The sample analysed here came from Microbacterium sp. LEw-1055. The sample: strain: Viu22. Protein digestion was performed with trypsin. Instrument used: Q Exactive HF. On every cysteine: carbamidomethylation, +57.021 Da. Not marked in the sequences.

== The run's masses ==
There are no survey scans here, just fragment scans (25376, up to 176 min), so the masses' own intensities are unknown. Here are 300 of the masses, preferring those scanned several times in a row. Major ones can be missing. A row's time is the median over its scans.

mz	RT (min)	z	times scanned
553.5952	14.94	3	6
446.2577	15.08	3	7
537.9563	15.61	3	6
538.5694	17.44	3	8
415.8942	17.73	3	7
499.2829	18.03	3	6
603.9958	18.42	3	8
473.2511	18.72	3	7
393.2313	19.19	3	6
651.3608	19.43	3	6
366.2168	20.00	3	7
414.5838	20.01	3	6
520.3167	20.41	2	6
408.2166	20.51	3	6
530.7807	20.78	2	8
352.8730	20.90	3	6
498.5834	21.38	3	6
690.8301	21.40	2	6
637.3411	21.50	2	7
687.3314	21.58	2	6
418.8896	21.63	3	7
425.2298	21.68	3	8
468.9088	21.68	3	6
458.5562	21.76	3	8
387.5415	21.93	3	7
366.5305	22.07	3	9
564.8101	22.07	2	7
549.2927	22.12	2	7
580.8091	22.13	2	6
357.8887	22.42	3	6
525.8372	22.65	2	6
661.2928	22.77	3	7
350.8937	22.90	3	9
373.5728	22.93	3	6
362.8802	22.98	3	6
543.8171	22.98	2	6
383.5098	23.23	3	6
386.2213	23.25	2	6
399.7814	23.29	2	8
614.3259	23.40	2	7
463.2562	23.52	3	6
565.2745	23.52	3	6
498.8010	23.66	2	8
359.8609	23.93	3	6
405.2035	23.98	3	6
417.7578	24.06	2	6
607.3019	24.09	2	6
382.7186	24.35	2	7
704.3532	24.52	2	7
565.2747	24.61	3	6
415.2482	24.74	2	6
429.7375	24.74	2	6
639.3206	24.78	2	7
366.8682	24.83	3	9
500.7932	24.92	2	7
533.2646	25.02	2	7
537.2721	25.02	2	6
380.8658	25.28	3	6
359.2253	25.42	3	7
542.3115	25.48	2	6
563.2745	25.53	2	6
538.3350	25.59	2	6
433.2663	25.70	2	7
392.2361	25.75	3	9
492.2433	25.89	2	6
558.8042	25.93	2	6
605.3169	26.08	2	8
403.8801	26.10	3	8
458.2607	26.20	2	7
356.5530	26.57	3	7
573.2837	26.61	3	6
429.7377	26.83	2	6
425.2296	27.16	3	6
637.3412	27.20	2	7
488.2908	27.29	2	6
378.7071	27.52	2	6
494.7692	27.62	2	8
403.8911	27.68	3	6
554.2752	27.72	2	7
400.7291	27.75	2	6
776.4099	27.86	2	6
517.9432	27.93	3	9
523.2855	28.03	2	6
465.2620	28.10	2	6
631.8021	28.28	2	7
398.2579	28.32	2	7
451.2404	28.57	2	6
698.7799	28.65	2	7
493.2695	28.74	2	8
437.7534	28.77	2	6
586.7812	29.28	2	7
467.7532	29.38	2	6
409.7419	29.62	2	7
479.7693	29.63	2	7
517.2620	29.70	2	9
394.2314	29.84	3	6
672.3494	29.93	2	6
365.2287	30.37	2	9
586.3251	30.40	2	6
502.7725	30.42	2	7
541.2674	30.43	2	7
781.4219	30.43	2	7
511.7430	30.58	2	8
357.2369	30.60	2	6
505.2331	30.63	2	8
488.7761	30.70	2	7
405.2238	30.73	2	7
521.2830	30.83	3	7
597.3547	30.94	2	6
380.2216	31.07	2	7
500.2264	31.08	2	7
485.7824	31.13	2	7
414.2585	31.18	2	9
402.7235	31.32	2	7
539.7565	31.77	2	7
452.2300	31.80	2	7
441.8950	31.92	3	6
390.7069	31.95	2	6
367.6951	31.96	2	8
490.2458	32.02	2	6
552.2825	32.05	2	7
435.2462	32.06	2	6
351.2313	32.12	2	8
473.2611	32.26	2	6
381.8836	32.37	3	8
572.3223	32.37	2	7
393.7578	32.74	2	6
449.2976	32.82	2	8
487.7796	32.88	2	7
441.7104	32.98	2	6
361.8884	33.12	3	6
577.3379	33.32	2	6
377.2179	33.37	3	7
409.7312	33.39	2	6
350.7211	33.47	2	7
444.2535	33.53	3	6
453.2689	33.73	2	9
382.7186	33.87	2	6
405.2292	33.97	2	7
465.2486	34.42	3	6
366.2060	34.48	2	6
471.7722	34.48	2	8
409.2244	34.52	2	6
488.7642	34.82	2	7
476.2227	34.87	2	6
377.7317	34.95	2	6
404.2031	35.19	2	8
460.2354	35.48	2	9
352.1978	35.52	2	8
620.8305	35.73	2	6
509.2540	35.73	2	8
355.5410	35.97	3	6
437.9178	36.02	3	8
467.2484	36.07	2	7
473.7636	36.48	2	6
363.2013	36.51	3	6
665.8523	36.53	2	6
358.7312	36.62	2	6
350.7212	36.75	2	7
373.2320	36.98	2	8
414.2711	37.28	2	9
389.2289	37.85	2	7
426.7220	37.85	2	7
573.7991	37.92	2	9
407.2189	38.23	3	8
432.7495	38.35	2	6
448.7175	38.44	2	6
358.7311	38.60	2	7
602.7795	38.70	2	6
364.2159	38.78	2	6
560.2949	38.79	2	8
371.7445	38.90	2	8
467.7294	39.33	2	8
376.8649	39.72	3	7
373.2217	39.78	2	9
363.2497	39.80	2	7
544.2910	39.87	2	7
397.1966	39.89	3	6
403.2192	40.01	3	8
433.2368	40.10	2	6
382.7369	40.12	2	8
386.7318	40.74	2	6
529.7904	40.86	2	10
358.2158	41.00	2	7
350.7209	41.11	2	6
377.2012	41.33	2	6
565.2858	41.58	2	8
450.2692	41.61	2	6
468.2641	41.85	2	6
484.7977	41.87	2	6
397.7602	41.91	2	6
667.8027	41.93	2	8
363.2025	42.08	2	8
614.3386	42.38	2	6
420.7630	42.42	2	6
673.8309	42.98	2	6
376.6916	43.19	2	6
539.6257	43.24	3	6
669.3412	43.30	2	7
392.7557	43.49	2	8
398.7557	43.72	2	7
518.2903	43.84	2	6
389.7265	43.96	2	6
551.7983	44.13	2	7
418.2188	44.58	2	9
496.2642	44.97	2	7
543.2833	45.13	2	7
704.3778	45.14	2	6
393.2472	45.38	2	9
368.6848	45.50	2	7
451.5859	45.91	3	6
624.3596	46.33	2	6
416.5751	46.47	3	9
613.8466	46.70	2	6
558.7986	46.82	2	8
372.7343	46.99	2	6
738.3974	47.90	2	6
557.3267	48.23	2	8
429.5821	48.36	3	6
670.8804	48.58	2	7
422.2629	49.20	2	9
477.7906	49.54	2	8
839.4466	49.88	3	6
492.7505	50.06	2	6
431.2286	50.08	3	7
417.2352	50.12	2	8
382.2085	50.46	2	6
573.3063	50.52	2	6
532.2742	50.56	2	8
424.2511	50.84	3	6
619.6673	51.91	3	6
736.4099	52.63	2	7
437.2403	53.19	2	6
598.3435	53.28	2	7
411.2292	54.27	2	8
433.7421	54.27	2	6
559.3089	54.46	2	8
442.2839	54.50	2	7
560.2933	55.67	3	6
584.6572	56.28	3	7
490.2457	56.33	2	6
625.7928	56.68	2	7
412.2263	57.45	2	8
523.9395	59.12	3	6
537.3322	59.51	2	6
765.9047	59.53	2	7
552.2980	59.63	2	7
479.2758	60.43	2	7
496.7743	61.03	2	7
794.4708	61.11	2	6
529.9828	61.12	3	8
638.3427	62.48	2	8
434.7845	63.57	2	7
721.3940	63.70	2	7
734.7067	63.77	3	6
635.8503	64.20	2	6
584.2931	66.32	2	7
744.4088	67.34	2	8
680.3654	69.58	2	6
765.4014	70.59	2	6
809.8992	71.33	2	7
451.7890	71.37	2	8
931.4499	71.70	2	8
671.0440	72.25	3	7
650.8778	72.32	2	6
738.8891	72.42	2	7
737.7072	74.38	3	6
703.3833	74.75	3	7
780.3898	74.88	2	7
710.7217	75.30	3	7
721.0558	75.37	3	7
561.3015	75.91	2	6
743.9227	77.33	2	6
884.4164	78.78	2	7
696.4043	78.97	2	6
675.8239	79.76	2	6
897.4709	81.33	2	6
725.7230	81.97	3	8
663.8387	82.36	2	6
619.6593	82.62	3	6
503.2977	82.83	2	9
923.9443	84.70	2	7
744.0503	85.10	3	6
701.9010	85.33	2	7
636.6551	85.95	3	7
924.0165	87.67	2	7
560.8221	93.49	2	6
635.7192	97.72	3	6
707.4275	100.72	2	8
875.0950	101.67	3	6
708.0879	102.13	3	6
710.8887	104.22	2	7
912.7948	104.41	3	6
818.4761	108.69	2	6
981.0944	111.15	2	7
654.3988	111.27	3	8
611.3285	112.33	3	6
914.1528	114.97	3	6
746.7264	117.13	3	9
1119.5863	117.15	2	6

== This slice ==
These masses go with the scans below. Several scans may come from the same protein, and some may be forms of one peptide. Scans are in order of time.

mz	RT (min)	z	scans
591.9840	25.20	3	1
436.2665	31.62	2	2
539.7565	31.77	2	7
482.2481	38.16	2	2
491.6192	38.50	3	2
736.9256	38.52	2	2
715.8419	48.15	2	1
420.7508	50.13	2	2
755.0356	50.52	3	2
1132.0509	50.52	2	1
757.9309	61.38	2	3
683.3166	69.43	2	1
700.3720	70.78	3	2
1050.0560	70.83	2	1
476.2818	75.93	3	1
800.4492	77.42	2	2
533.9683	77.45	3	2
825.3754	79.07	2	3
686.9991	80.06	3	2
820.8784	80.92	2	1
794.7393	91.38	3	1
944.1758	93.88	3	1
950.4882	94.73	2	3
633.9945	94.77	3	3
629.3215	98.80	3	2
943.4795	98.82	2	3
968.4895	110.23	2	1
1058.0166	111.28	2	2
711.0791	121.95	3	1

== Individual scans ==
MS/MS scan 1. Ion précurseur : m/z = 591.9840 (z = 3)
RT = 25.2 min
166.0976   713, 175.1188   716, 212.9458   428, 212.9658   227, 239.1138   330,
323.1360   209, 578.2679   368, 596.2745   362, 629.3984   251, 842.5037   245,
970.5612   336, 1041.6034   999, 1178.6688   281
ID: HTGTAQHAQNVEIIVR (prob. 90%)
Labelled peaks:
| m/z | ion |
|---|---|
| 175.1188 | y1 |
| 239.1138 | b2 |
| 578.2679 | b6-H2O |
| 596.2745 | b6 |
| 629.3984 | y5 |
| 842.5037 | y7 |
| 970.5612 | y8 |
| 1041.6034 | y9 |
| 1178.6688 | y10 |

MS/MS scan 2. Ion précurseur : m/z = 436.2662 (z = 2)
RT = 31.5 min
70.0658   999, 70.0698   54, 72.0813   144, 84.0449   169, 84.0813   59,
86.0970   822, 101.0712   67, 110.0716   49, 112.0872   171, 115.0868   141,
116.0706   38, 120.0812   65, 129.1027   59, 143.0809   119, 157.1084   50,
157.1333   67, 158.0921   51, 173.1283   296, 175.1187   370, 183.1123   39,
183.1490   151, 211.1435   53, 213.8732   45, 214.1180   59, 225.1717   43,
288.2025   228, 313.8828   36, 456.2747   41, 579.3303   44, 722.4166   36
ID: unknown

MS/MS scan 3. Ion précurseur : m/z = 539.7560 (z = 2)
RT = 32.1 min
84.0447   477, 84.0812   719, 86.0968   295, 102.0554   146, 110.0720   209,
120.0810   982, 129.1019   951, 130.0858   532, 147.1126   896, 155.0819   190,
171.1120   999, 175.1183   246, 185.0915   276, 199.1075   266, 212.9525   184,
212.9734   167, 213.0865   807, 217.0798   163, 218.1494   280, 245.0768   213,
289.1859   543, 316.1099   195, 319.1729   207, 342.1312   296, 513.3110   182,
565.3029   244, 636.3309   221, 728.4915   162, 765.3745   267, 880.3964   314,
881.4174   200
ID: TPDEAFEAAK (prob. 99%)
Labelled peaks:
| m/z | ion |
|---|---|
| 84.0447 | Imm-E-H2O |
| 84.0812 | Imm-K-NH3 |
| 102.0554 | Imm-E |
| 120.0810 | Imm-F |
| 129.1019 | y1-H2O |
| 130.0858 | y1-NH3 |
| 147.1126 | y1 |
| 171.1120 | a2 |
| 185.0915 | PD-CO internal |
| 199.1075 | b2 |
| 213.0865 | PD internal |
| 217.0798 | DE-CO internal |
| 218.1494 | y2 |
| 245.0768 | DE internal |
| 289.1859 | y3 |
| 342.1312 | PDE internal |
| 565.3029 | y5 |
| 636.3309 | y6 |
| 765.3745 | y7 |
| 880.3964 | y8 |

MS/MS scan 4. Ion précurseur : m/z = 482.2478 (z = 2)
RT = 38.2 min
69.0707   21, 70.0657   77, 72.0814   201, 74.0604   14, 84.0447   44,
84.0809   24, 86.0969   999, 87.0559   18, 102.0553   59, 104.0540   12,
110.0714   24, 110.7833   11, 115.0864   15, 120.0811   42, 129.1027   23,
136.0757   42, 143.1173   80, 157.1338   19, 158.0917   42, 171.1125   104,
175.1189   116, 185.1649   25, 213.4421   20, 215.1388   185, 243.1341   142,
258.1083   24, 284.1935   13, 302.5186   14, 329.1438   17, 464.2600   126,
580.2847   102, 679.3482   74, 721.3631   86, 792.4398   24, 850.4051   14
ID: IEAADAAFR (prob. 98%)
Labelled peaks:
| m/z | ion |
|---|---|
| 84.0447 | Imm-E-H2O |
| 86.0969 | Imm-L/I |
| 102.0553 | Imm-E |
| 120.0811 | Imm-F |
| 158.0917 | y1-NH3 |
| 175.1189 | y1 |
| 215.1388 | a2 |
| 243.1341 | b2 |
| 258.1083 | AAD internal |
| 329.1438 | AADA internal |
| 464.2600 | y4 |
| 721.3631 | y7 |
| 850.4051 | y8 |

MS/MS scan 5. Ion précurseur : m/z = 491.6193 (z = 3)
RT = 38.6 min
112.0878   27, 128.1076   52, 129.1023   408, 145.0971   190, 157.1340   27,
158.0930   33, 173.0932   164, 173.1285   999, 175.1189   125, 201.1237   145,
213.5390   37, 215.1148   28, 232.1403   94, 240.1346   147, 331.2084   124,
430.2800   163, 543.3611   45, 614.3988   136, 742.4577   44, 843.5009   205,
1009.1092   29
ID: SLTAEKTQALVVGR (prob. 99%)
Labelled peaks:
| m/z | ion |
|---|---|
| 112.0878 | Imm-R-NH3 |
| 145.0971 | TA-CO internal |
| 158.0930 | y1-NH3 |
| 173.0932 | TA internal |
| 173.1285 | a2 |
| 175.1189 | y1 |
| 201.1237 | b2 |
| 215.1148 | y2-NH3 |
| 232.1403 | y2 |
| 331.2084 | y3 |
| 430.2800 | y4 |
| 543.3611 | y5 |
| 614.3988 | y6 |
| 742.4577 | y7 |
| 843.5009 | y8 |

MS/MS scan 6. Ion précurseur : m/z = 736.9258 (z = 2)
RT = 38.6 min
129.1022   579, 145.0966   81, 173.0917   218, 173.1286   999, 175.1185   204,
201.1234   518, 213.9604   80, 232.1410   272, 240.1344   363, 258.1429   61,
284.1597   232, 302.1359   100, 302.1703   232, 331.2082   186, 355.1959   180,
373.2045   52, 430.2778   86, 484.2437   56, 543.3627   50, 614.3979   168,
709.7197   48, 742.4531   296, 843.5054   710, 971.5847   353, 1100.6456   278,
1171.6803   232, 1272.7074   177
Same neutral mass as scan 5, in a different charge state and at about the same time. Recurring here: that scan's y1, y2, y3, y4, y5, y6, y7 and y8.
ID: SLTAEKTQALVVGR (prob. 99%)
Labelled peaks:
| m/z | ion |
|---|---|
| 145.0966 | TA-CO internal |
| 173.0917 | TA internal |
| 173.1286 | a2 |
| 175.1185 | y1 |
| 201.1234 | b2 |
| 232.1410 | y2 |
| 240.1344 | EK-H2O internal |
| 258.1429 | EK internal |
| 284.1597 | b3-H2O |
| 302.1359 | TAE internal |
| 302.1703 | b3 |
| 331.2082 | y3 |
| 355.1959 | b4-H2O |
| 373.2045 | b4 |
| 430.2778 | y4 |
| 484.2437 | b5-H2O |
| 543.3627 | y5 |
| 614.3979 | y6 |
| 742.4531 | y7 |
| 843.5054 | y8 |
| 971.5847 | y9 |
| 1100.6456 | y10 |
| 1171.6803 | y11 |

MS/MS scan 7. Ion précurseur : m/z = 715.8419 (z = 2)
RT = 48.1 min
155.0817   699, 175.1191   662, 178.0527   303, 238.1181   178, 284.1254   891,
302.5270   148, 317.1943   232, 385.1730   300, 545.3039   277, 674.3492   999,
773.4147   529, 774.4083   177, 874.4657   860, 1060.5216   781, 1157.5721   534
ID: GDTPGETVEEVAAR (prob. 99%)
Labelled peaks:
| m/z | ion |
|---|---|
| 155.0817 | PG internal |
| 175.1191 | y1 |
| 284.1254 | PGE internal |
| 317.1943 | y3 |
| 385.1730 | TPGE internal |
| 545.3039 | y5 |
| 674.3492 | y6 |
| 773.4147 | y7 |
| 874.4657 | y8 |
| 1060.5216 | y10 |
| 1157.5721 | y11 |

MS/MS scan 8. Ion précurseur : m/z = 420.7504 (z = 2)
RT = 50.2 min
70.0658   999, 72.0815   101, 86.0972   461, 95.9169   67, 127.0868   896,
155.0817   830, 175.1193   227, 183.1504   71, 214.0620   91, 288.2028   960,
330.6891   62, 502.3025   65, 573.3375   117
ID: GPLAVDLR (prob. 99%)
Labelled peaks:
| m/z | ion |
|---|---|
| 70.0658 | Imm-P |
| 72.0815 | Imm-V |
| 86.0972 | Imm-L/I |
| 127.0868 | a2 |
| 155.0817 | b2 |
| 175.1193 | y1 |
| 288.2028 | y2 |
| 502.3025 | y4 |
| 573.3375 | y5 |

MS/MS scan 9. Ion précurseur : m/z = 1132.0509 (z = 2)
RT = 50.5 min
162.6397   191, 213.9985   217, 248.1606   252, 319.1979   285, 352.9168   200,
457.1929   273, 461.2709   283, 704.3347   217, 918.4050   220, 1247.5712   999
ID: TRTTEDVDTEVPTEEVAAATK (prob. 90%)
Labelled peaks:
| m/z | ion |
|---|---|
| 248.1606 | y2 |
| 319.1979 | y3 |
| 457.1929 | PTEE internal |
| 461.2709 | y5 |
| 918.4050 | b8 |
| 1247.5712 | b11 |

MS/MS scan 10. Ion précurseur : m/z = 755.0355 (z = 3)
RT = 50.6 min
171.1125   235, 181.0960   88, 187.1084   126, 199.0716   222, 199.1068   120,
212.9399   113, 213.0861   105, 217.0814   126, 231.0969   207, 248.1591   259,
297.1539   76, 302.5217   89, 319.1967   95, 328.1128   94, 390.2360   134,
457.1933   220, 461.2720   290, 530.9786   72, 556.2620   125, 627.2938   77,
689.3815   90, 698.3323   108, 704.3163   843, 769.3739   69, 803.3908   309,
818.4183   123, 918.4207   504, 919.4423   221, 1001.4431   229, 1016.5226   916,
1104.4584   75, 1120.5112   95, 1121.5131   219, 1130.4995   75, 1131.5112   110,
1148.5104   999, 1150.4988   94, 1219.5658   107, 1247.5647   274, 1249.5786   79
Same neutral mass as scan 9, in a different charge state and at about the same time. Recurring here: that scan's b8, b11, y2, y3 and y5.
ID: TRTTEDVDTEVPTEEVAAATK (prob. 99%)
Labelled peaks:
| m/z | ion |
|---|---|
| 171.1125 | VA internal |
| 181.0960 | PT-H2O internal |
| 187.1084 | y4-NH3(2+) |
| 199.0716 | DT-H2O internal |
| 199.1068 | PT internal |
| 213.0861 | TE-H2O internal |
| 217.0814 | DT internal |
| 231.0969 | TE internal |
| 248.1591 | y2 |
| 319.1967 | y3 |
| 390.2360 | y4 |
| 457.1933 | PTEE internal |
| 461.2720 | y5 |
| 556.2620 | PTEEV internal |
| 627.2938 | PTEEVA internal |
| 689.3815 | y7 |
| 704.3163 | b6 |
| 803.3908 | b7 |
| 818.4183 | y8 |
| 918.4207 | b8 |
| 1001.4431 | b9-H2O |
| 1016.5226 | y10 |
| 1120.5112 | a10 |
| 1130.4995 | b10-H2O |
| 1148.5104 | b10 |
| 1247.5647 | b11 |

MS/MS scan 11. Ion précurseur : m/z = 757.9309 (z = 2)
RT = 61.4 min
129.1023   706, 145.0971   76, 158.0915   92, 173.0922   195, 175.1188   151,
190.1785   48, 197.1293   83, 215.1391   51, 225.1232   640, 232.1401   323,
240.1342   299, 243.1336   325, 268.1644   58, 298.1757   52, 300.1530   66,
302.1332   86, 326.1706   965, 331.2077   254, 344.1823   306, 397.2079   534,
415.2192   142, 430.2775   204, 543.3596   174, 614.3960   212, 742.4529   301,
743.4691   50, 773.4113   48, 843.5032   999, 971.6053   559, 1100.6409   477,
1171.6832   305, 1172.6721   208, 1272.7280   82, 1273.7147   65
Relative to scan 6, the neutral mass is about 42.01 Da heavier. The peaks in common include scan 6's y4, y5, y6, y7, y8, y9, y10 and y11. Shifted by that mass: that scan's b2 to 243.1336, b3 to 344.1823, b4 to 415.2192.
ID: [+42.0106]-SLTAEKTQALVVGR (prob. 99%)
Labelled peaks:
| m/z | ion |
|---|---|
| 145.0971 | TA-CO internal |
| 158.0915 | y1-NH3 |
| 173.0922 | TA internal |
| 175.1188 | y1 |
| 215.1391 | a2 |
| 225.1232 | b2-H2O |
| 232.1401 | y2 |
| 243.1336 | b2 |
| 302.1332 | TAE internal |
| 326.1706 | b3-H2O |
| 331.2077 | y3 |
| 344.1823 | b3 |
| 397.2079 | b4-H2O |
| 415.2192 | b4 |
| 430.2775 | y4 |
| 543.3596 | y5 |
| 614.3960 | y6 |
| 742.4529 | y7 |
| 773.4113 | b7 |
| 843.5032 | y8 |
| 971.6053 | y9 |
| 1100.6409 | y10 |
| 1171.6832 | y11 |
| 1272.7280 | y12 |

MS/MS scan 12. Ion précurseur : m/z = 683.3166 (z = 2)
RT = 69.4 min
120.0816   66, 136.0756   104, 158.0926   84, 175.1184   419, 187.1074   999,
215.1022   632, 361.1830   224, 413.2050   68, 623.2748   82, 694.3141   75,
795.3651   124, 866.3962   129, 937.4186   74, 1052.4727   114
ID: DVVDAATAFDADR (prob. 99%)
Labelled peaks:
| m/z | ion |
|---|---|
| 120.0816 | Imm-F |
| 158.0926 | y1-NH3 |
| 175.1184 | y1 |
| 187.1074 | a2 |
| 215.1022 | b2 |
| 361.1830 | y3 |
| 623.2748 | y5 |
| 694.3141 | y6 |
| 795.3651 | y7 |
| 866.3962 | y8 |
| 1052.4727 | y10 |

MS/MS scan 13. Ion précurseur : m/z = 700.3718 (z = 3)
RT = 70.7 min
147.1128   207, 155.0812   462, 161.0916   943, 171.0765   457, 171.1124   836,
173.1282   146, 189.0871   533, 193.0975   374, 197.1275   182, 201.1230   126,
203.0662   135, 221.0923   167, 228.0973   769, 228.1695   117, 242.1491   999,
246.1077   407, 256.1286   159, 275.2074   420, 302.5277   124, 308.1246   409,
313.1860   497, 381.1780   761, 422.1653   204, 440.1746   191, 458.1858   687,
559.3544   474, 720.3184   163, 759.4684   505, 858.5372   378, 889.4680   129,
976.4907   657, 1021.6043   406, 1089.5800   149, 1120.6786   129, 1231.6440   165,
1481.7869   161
ID: TSGYLPGTSDVYVSLGQVKK (prob. 90%)
Labelled peaks:
| m/z | ion |
|---|---|
| 147.1128 | y1 |
| 155.0812 | PG internal |
| 161.0916 | a2 |
| 171.0765 | b2-H2O |
| 171.1124 | LG internal |
| 173.1282 | SL-CO internal |
| 189.0871 | b2 |
| 193.0975 | GY-CO internal |
| 201.1230 | SL internal |
| 203.0662 | SD internal |
| 221.0923 | GY internal |
| 228.0973 | b3-H2O |
| 228.1695 | VK internal |
| 246.1077 | b3 |
| 256.1286 | PGT internal |
| 275.2074 | y2 |
| 308.1246 | SGY internal |
| 458.1858 | PGTSD internal |
| 559.3544 | y5 |
| 759.4684 | y7 |
| 858.5372 | y8 |
| 1021.6043 | y9 |
| 1120.6786 | y10 |

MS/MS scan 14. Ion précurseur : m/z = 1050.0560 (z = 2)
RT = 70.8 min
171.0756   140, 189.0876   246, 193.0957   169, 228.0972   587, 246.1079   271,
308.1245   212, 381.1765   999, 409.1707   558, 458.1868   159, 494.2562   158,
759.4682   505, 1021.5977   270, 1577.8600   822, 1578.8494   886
Same neutral mass as scan 13, at another charge and at about the same time. The peaks in common include that scan's b2, b3, y7 and y9.
ID: TSGYLPGTSDVYVSLGQVKK (prob. 90%)
Labelled peaks:
| m/z | ion |
|---|---|
| 171.0756 | b2-H2O |
| 189.0876 | b2 |
| 228.0972 | b3-H2O |
| 246.1079 | b3 |
| 308.1245 | SGY internal |
| 381.1765 | a4 |
| 409.1707 | b4 |
| 458.1868 | PGTSD internal |
| 759.4682 | y7 |
| 1021.5977 | y9 |
| 1577.8600 | y15 |

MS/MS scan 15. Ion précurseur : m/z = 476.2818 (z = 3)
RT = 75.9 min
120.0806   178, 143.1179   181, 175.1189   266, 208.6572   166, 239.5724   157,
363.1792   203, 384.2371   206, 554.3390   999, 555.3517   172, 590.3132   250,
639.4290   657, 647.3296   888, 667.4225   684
ID: RLNIGIIGGGLMGR (prob. 99%)
Labelled peaks:
| m/z | ion |
|---|---|
| 175.1189 | y1 |
| 363.1792 | y3 |
| 384.2371 | b3 |
| 554.3390 | b5 |
| 590.3132 | y6 |
| 639.4290 | a6 |
| 647.3296 | y7 |
| 667.4225 | b6 |

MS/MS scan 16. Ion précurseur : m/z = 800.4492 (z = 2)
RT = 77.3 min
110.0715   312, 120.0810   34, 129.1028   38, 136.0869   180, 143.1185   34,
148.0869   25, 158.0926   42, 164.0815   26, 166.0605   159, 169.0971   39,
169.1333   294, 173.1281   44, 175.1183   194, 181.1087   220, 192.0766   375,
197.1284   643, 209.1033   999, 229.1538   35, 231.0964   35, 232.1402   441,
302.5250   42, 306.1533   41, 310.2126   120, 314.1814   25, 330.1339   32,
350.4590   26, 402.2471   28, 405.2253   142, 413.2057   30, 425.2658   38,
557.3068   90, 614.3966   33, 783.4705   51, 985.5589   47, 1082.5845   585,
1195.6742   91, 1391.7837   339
ID: AHPVIPSDLLPLDGR (prob. 99%)
Labelled peaks:
| m/z | ion |
|---|---|
| 110.0715 | Imm-H |
| 158.0926 | y1-NH3 |
| 169.1333 | PV-CO internal |
| 175.1183 | y1 |
| 181.1087 | a2 |
| 197.1284 | PV internal |
| 209.1033 | b2 |
| 232.1402 | y2 |
| 306.1533 | b3 |
| 310.2126 | PVI internal |
| 405.2253 | b4 |
| 413.2057 | IPSD internal |
| 557.3068 | y5 |
| 783.4705 | y7 |
| 1082.5845 | y10 |
| 1195.6742 | y11 |
| 1391.7837 | y13 |

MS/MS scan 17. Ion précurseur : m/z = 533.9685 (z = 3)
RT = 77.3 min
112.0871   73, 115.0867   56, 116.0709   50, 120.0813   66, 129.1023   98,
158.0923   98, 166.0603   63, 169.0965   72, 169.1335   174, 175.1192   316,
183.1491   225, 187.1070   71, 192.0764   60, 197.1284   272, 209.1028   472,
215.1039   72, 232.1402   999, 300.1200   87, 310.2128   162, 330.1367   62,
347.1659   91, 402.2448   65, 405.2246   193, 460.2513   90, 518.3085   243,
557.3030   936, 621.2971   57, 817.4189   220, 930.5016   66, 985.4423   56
Same neutral mass as scan 16, at another charge and at about the same time. Shared peaks include scan 16's b2, b4, y1, y2 and y5.
ID: AHPVIPSDLLPLDGR (prob. 99%)
Labelled peaks:
| m/z | ion |
|---|---|
| 112.0871 | Imm-R-NH3 |
| 158.0923 | y1-NH3 |
| 169.1335 | PV-CO internal |
| 175.1192 | y1 |
| 197.1284 | PV internal |
| 209.1028 | b2 |
| 232.1402 | y2 |
| 300.1200 | PSD internal |
| 310.2128 | PVI internal |
| 330.1367 | y3-NH3 |
| 347.1659 | y3 |
| 405.2246 | b4 |
| 460.2513 | y4 |
| 518.3085 | b5 |
| 557.3030 | y5 |
| 817.4189 | b8 |
| 930.5016 | b9 |

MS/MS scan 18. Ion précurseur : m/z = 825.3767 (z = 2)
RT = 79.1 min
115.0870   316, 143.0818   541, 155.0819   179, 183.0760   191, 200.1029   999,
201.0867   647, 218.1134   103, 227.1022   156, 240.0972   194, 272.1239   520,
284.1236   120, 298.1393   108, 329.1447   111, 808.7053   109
ID: AAEIGPEAYMAEQAQA (prob. 60%)
Labelled peaks:
| m/z | ion |
|---|---|
| 115.0870 | a2 |
| 143.0818 | b2 |
| 155.0819 | GP internal |
| 200.1029 | y2-H2O |
| 201.0867 | y2-NH3 |
| 218.1134 | y2 |
| 227.1022 | PE internal |
| 272.1239 | b3 |
| 284.1236 | GPE internal |
| 298.1393 | PEA internal |
| 329.1447 | AEQ internal |

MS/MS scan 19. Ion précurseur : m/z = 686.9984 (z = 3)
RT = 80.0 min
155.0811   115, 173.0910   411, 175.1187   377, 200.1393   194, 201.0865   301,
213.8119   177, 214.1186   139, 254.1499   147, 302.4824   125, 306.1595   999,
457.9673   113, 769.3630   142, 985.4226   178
ID: EAVNLLGDYVTDKGYDMR (prob. 90%)
Labelled peaks:
| m/z | ion |
|---|---|
| 173.0910 | a2 |
| 175.1187 | y1 |
| 201.0865 | b2 |
| 214.1186 | VN internal |
| 306.1595 | y2 |
| 769.3630 | y6 |

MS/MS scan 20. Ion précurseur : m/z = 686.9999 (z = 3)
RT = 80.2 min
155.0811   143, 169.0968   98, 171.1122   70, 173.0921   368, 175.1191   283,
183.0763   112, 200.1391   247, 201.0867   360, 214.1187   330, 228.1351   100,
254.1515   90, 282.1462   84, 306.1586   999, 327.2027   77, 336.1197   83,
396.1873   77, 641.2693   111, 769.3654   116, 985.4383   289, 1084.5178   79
The same precursor as scan 19 and at about the same time. Shared peaks include scan 19's b2, y1, y2 and y6.
ID: EAVNLLGDYVTDKGYDMR (prob. 90%)
Labelled peaks:
| m/z | ion |
|---|---|
| 171.1122 | AV internal |
| 173.0921 | a2 |
| 175.1191 | y1 |
| 183.0763 | b2-H2O |
| 200.1391 | NL-CO internal |
| 201.0867 | b2 |
| 214.1187 | VN internal |
| 228.1351 | NL internal |
| 282.1462 | b3-H2O |
| 306.1586 | y2 |
| 327.2027 | VNL internal |
| 336.1197 | GDY internal |
| 396.1873 | b4-H2O |
| 641.2693 | y5 |
| 769.3654 | y6 |
| 985.4383 | y8 |

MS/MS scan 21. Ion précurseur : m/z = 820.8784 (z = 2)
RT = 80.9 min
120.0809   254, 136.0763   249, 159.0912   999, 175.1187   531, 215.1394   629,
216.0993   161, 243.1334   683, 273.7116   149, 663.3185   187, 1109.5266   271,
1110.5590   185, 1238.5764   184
ID: NTWEFEAVGMSGGVR as its M+1 isotope (prob. 90%)
Labelled peaks:
| m/z | ion |
|---|---|
| 120.0809 | Imm-F |
| 159.0912 | Imm-W |
| 175.1187 | y1 |
| 216.0993 | b2 |
| 663.3185 | y7 |
| 1109.5266 | y11 |
| 1238.5764 | y12 |

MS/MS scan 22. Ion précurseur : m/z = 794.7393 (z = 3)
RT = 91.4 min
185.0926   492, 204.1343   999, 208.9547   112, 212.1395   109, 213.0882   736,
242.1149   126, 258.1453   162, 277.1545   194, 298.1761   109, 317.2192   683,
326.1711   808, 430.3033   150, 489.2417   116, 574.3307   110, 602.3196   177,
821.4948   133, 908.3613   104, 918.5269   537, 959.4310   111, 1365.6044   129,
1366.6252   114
ID: VGTTFACDREEVVPDLYLLGK (prob. 90%)
Labelled peaks:
| m/z | ion |
|---|---|
| 185.0926 | PD-CO internal |
| 204.1343 | y2 |
| 213.0882 | PD internal |
| 258.1453 | b3 |
| 277.1545 | LY internal |
| 317.2192 | y3 |
| 326.1711 | PDL internal |
| 430.3033 | y4 |
| 602.3196 | PDLYL internal |
| 918.5269 | y8 |
| 1365.6044 | b12 |

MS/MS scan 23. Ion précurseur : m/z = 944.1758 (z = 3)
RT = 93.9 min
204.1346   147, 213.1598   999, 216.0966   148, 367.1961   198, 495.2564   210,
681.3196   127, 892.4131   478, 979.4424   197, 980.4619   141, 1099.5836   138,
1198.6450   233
ID: LVIGGDGAIRPYVVINTLSPNADGAYGK (prob. 90%)
Labelled peaks:
| m/z | ion |
|---|---|
| 204.1346 | y2 |
| 213.1598 | b2 |
| 216.0966 | NT internal |
| 367.1961 | y3 |
| 495.2564 | y5 |
| 681.3196 | y7 |
| 892.4131 | y9 |
| 979.4424 | y10 |

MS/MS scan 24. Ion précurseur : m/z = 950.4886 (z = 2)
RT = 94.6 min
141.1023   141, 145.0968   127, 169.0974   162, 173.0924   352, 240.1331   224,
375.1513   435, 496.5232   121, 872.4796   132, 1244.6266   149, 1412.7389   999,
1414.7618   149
ID: ATSDIPAAATEAEALAELR (prob. 90%)
Labelled peaks:
| m/z | ion |
|---|---|
| 141.1023 | PA-CO internal |
| 145.0968 | a2 |
| 169.0974 | PA internal |
| 173.0924 | b2 |
| 240.1331 | PAA internal |
| 375.1513 | b4 |
| 872.4796 | y8 |
| 1412.7389 | y14 |

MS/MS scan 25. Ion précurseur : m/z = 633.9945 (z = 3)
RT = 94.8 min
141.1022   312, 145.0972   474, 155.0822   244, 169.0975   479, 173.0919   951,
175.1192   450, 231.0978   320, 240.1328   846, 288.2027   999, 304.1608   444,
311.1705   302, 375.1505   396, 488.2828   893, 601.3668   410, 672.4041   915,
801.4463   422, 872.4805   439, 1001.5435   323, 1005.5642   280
The same neutral mass as scan 24, at another charge and at about the same time. The peaks in common include that scan's b2, b4 and y8.
ID: ATSDIPAAATEAEALAELR (prob. 99%)
Labelled peaks:
| m/z | ion |
|---|---|
| 141.1022 | PA-CO internal |
| 145.0972 | a2 |
| 155.0822 | b2-H2O |
| 169.0975 | PA internal |
| 173.0919 | b2 |
| 175.1192 | y1 |
| 231.0978 | TE internal |
| 240.1328 | PAA internal |
| 288.2027 | y2 |
| 311.1705 | PAAA internal |
| 375.1505 | b4 |
| 488.2828 | y4 |
| 601.3668 | y5 |
| 672.4041 | y6 |
| 801.4463 | y7 |
| 872.4805 | y8 |

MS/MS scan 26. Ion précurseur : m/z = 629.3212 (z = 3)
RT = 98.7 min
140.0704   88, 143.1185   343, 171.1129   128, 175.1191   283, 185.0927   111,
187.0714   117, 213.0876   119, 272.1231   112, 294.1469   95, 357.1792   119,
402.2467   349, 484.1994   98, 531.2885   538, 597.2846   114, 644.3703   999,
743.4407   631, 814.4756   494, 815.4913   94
ID: ETVDGLADGDVAVLENLR (prob. 90%)
Labelled peaks:
| m/z | ion |
|---|---|
| 143.1185 | GL-CO internal |
| 171.1129 | GL internal |
| 175.1191 | y1 |
| 187.0714 | AD internal |
| 213.0876 | b2-H2O |
| 272.1231 | VDG internal |
| 357.1792 | LEN internal |
| 402.2467 | y3 |
| 484.1994 | b5-H2O |
| 531.2885 | y4 |
| 597.2846 | b6-H2O |
| 644.3703 | y5 |
| 743.4407 | y6 |
| 814.4756 | y7 |

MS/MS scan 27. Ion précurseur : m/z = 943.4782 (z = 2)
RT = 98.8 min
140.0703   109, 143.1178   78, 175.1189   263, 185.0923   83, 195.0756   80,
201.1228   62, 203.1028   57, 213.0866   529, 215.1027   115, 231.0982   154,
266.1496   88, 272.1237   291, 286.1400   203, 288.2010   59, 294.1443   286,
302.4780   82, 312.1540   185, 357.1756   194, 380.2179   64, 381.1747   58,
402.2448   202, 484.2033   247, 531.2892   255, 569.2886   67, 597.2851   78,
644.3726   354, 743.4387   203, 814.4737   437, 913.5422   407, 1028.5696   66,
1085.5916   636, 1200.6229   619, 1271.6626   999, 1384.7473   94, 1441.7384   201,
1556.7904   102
The same neutral mass as scan 26, in a different charge state and at about the same time. Shared peaks include that scan's y1, y3, y4, y5, y6 and y7.
ID: ETVDGLADGDVAVLENLR (prob. 99%)
Labelled peaks:
| m/z | ion |
|---|---|
| 175.1189 | y1 |
| 201.1228 | TV internal |
| 203.1028 | a2 |
| 213.0866 | b2-H2O |
| 215.1027 | VD internal |
| 231.0982 | b2 |
| 272.1237 | VDG internal |
| 286.1400 | DGL internal |
| 288.2010 | y2 |
| 312.1540 | b3-H2O |
| 357.1756 | LEN internal |
| 402.2448 | y3 |
| 484.2033 | b5-H2O |
| 531.2892 | y4 |
| 597.2851 | b6-H2O |
| 644.3726 | y5 |
| 743.4387 | y6 |
| 814.4737 | y7 |
| 913.5422 | y8 |
| 1028.5696 | y9 |
| 1085.5916 | y10 |
| 1200.6229 | y11 |
| 1271.6626 | y12 |
| 1384.7473 | y13 |
| 1441.7384 | y14 |
| 1556.7904 | y15 |

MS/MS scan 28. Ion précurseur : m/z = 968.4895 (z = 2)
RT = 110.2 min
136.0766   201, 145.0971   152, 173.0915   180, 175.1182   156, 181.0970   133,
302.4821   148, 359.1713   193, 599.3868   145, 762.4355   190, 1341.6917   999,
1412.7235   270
ID: TAFGFAPTYSMYPLLTR (prob. 90%)
Labelled peaks:
| m/z | ion |
|---|---|
| 136.0766 | Imm-Y |
| 145.0971 | a2 |
| 173.0915 | b2 |
| 175.1182 | y1 |
| 359.1713 | b4-H2O |
| 599.3868 | y5 |
| 1341.6917 | y11 |
| 1412.7235 | y12 |

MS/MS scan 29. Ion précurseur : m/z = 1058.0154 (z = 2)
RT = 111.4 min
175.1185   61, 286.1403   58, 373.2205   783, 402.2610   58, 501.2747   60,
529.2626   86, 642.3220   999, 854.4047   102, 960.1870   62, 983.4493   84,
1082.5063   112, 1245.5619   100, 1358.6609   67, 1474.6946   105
ID: DGVSGLIDLYVEPDPGDPTR (prob. 90%)
Labelled peaks:
| m/z | ion |
|---|---|
| 175.1185 | y1 |
| 373.2205 | y3 |
| 529.2626 | b6 |
| 642.3220 | y6 |
| 854.4047 | y8 |
| 983.4493 | y9 |
| 1082.5063 | y10 |
| 1245.5619 | y11 |
| 1358.6609 | b13 |

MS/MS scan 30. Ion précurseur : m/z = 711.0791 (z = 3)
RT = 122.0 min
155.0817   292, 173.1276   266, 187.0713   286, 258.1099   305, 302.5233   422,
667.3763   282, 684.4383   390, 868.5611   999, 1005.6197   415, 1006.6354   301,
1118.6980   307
ID: GAATSIGEALAALHALPLSIVR (prob. 60%)
Labelled peaks:
| m/z | ion |
|---|---|
| 187.0713 | GE internal |
| 258.1099 | GEA internal |
| 684.4383 | y6 |
| 868.5611 | y8 |
| 1005.6197 | y9 |
| 1118.6980 | y10 |

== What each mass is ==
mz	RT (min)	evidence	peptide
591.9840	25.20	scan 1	HTGTAQHAQNVEIIVR
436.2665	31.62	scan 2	no label
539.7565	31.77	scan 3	TPDEAFEAAK
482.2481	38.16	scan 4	IEAADAAFR
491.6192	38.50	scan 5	SLTAEKTQALVVGR
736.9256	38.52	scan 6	SLTAEKTQALVVGR
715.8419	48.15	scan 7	GDTPGETVEEVAAR
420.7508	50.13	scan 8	GPLAVDLR
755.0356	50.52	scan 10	TRTTEDVDTEVPTEEVAAATK
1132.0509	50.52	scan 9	TRTTEDVDTEVPTEEVAAATK
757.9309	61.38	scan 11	[+42.0106]-SLTAEKTQALVVGR
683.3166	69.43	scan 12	DVVDAATAFDADR
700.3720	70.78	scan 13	TSGYLPGTSDVYVSLGQVKK
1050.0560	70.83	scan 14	TSGYLPGTSDVYVSLGQVKK
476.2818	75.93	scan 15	RLNIGIIGGGLMGR
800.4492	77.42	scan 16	AHPVIPSDLLPLDGR
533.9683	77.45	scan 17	AHPVIPSDLLPLDGR
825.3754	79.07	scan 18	AAEIGPEAYMAEQAQA (uncertain)
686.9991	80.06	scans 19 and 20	EAVNLLGDYVTDKGYDMR
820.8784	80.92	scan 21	NTWEFEAVGMSGGVR as its M+1 isotope
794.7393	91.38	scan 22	VGTTFACDREEVVPDLYLLGK
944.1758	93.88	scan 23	LVIGGDGAIRPYVVINTLSPNADGAYGK
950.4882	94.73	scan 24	ATSDIPAAATEAEALAELR
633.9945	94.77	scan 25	ATSDIPAAATEAEALAELR
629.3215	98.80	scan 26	ETVDGLADGDVAVLENLR
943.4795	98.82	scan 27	ETVDGLADGDVAVLENLR
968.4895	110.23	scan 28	TAFGFAPTYSMYPLLTR
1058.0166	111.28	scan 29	DGVSGLIDLYVEPDPGDPTR
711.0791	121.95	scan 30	GAATSIGEALAALHALPLSIVR (uncertain)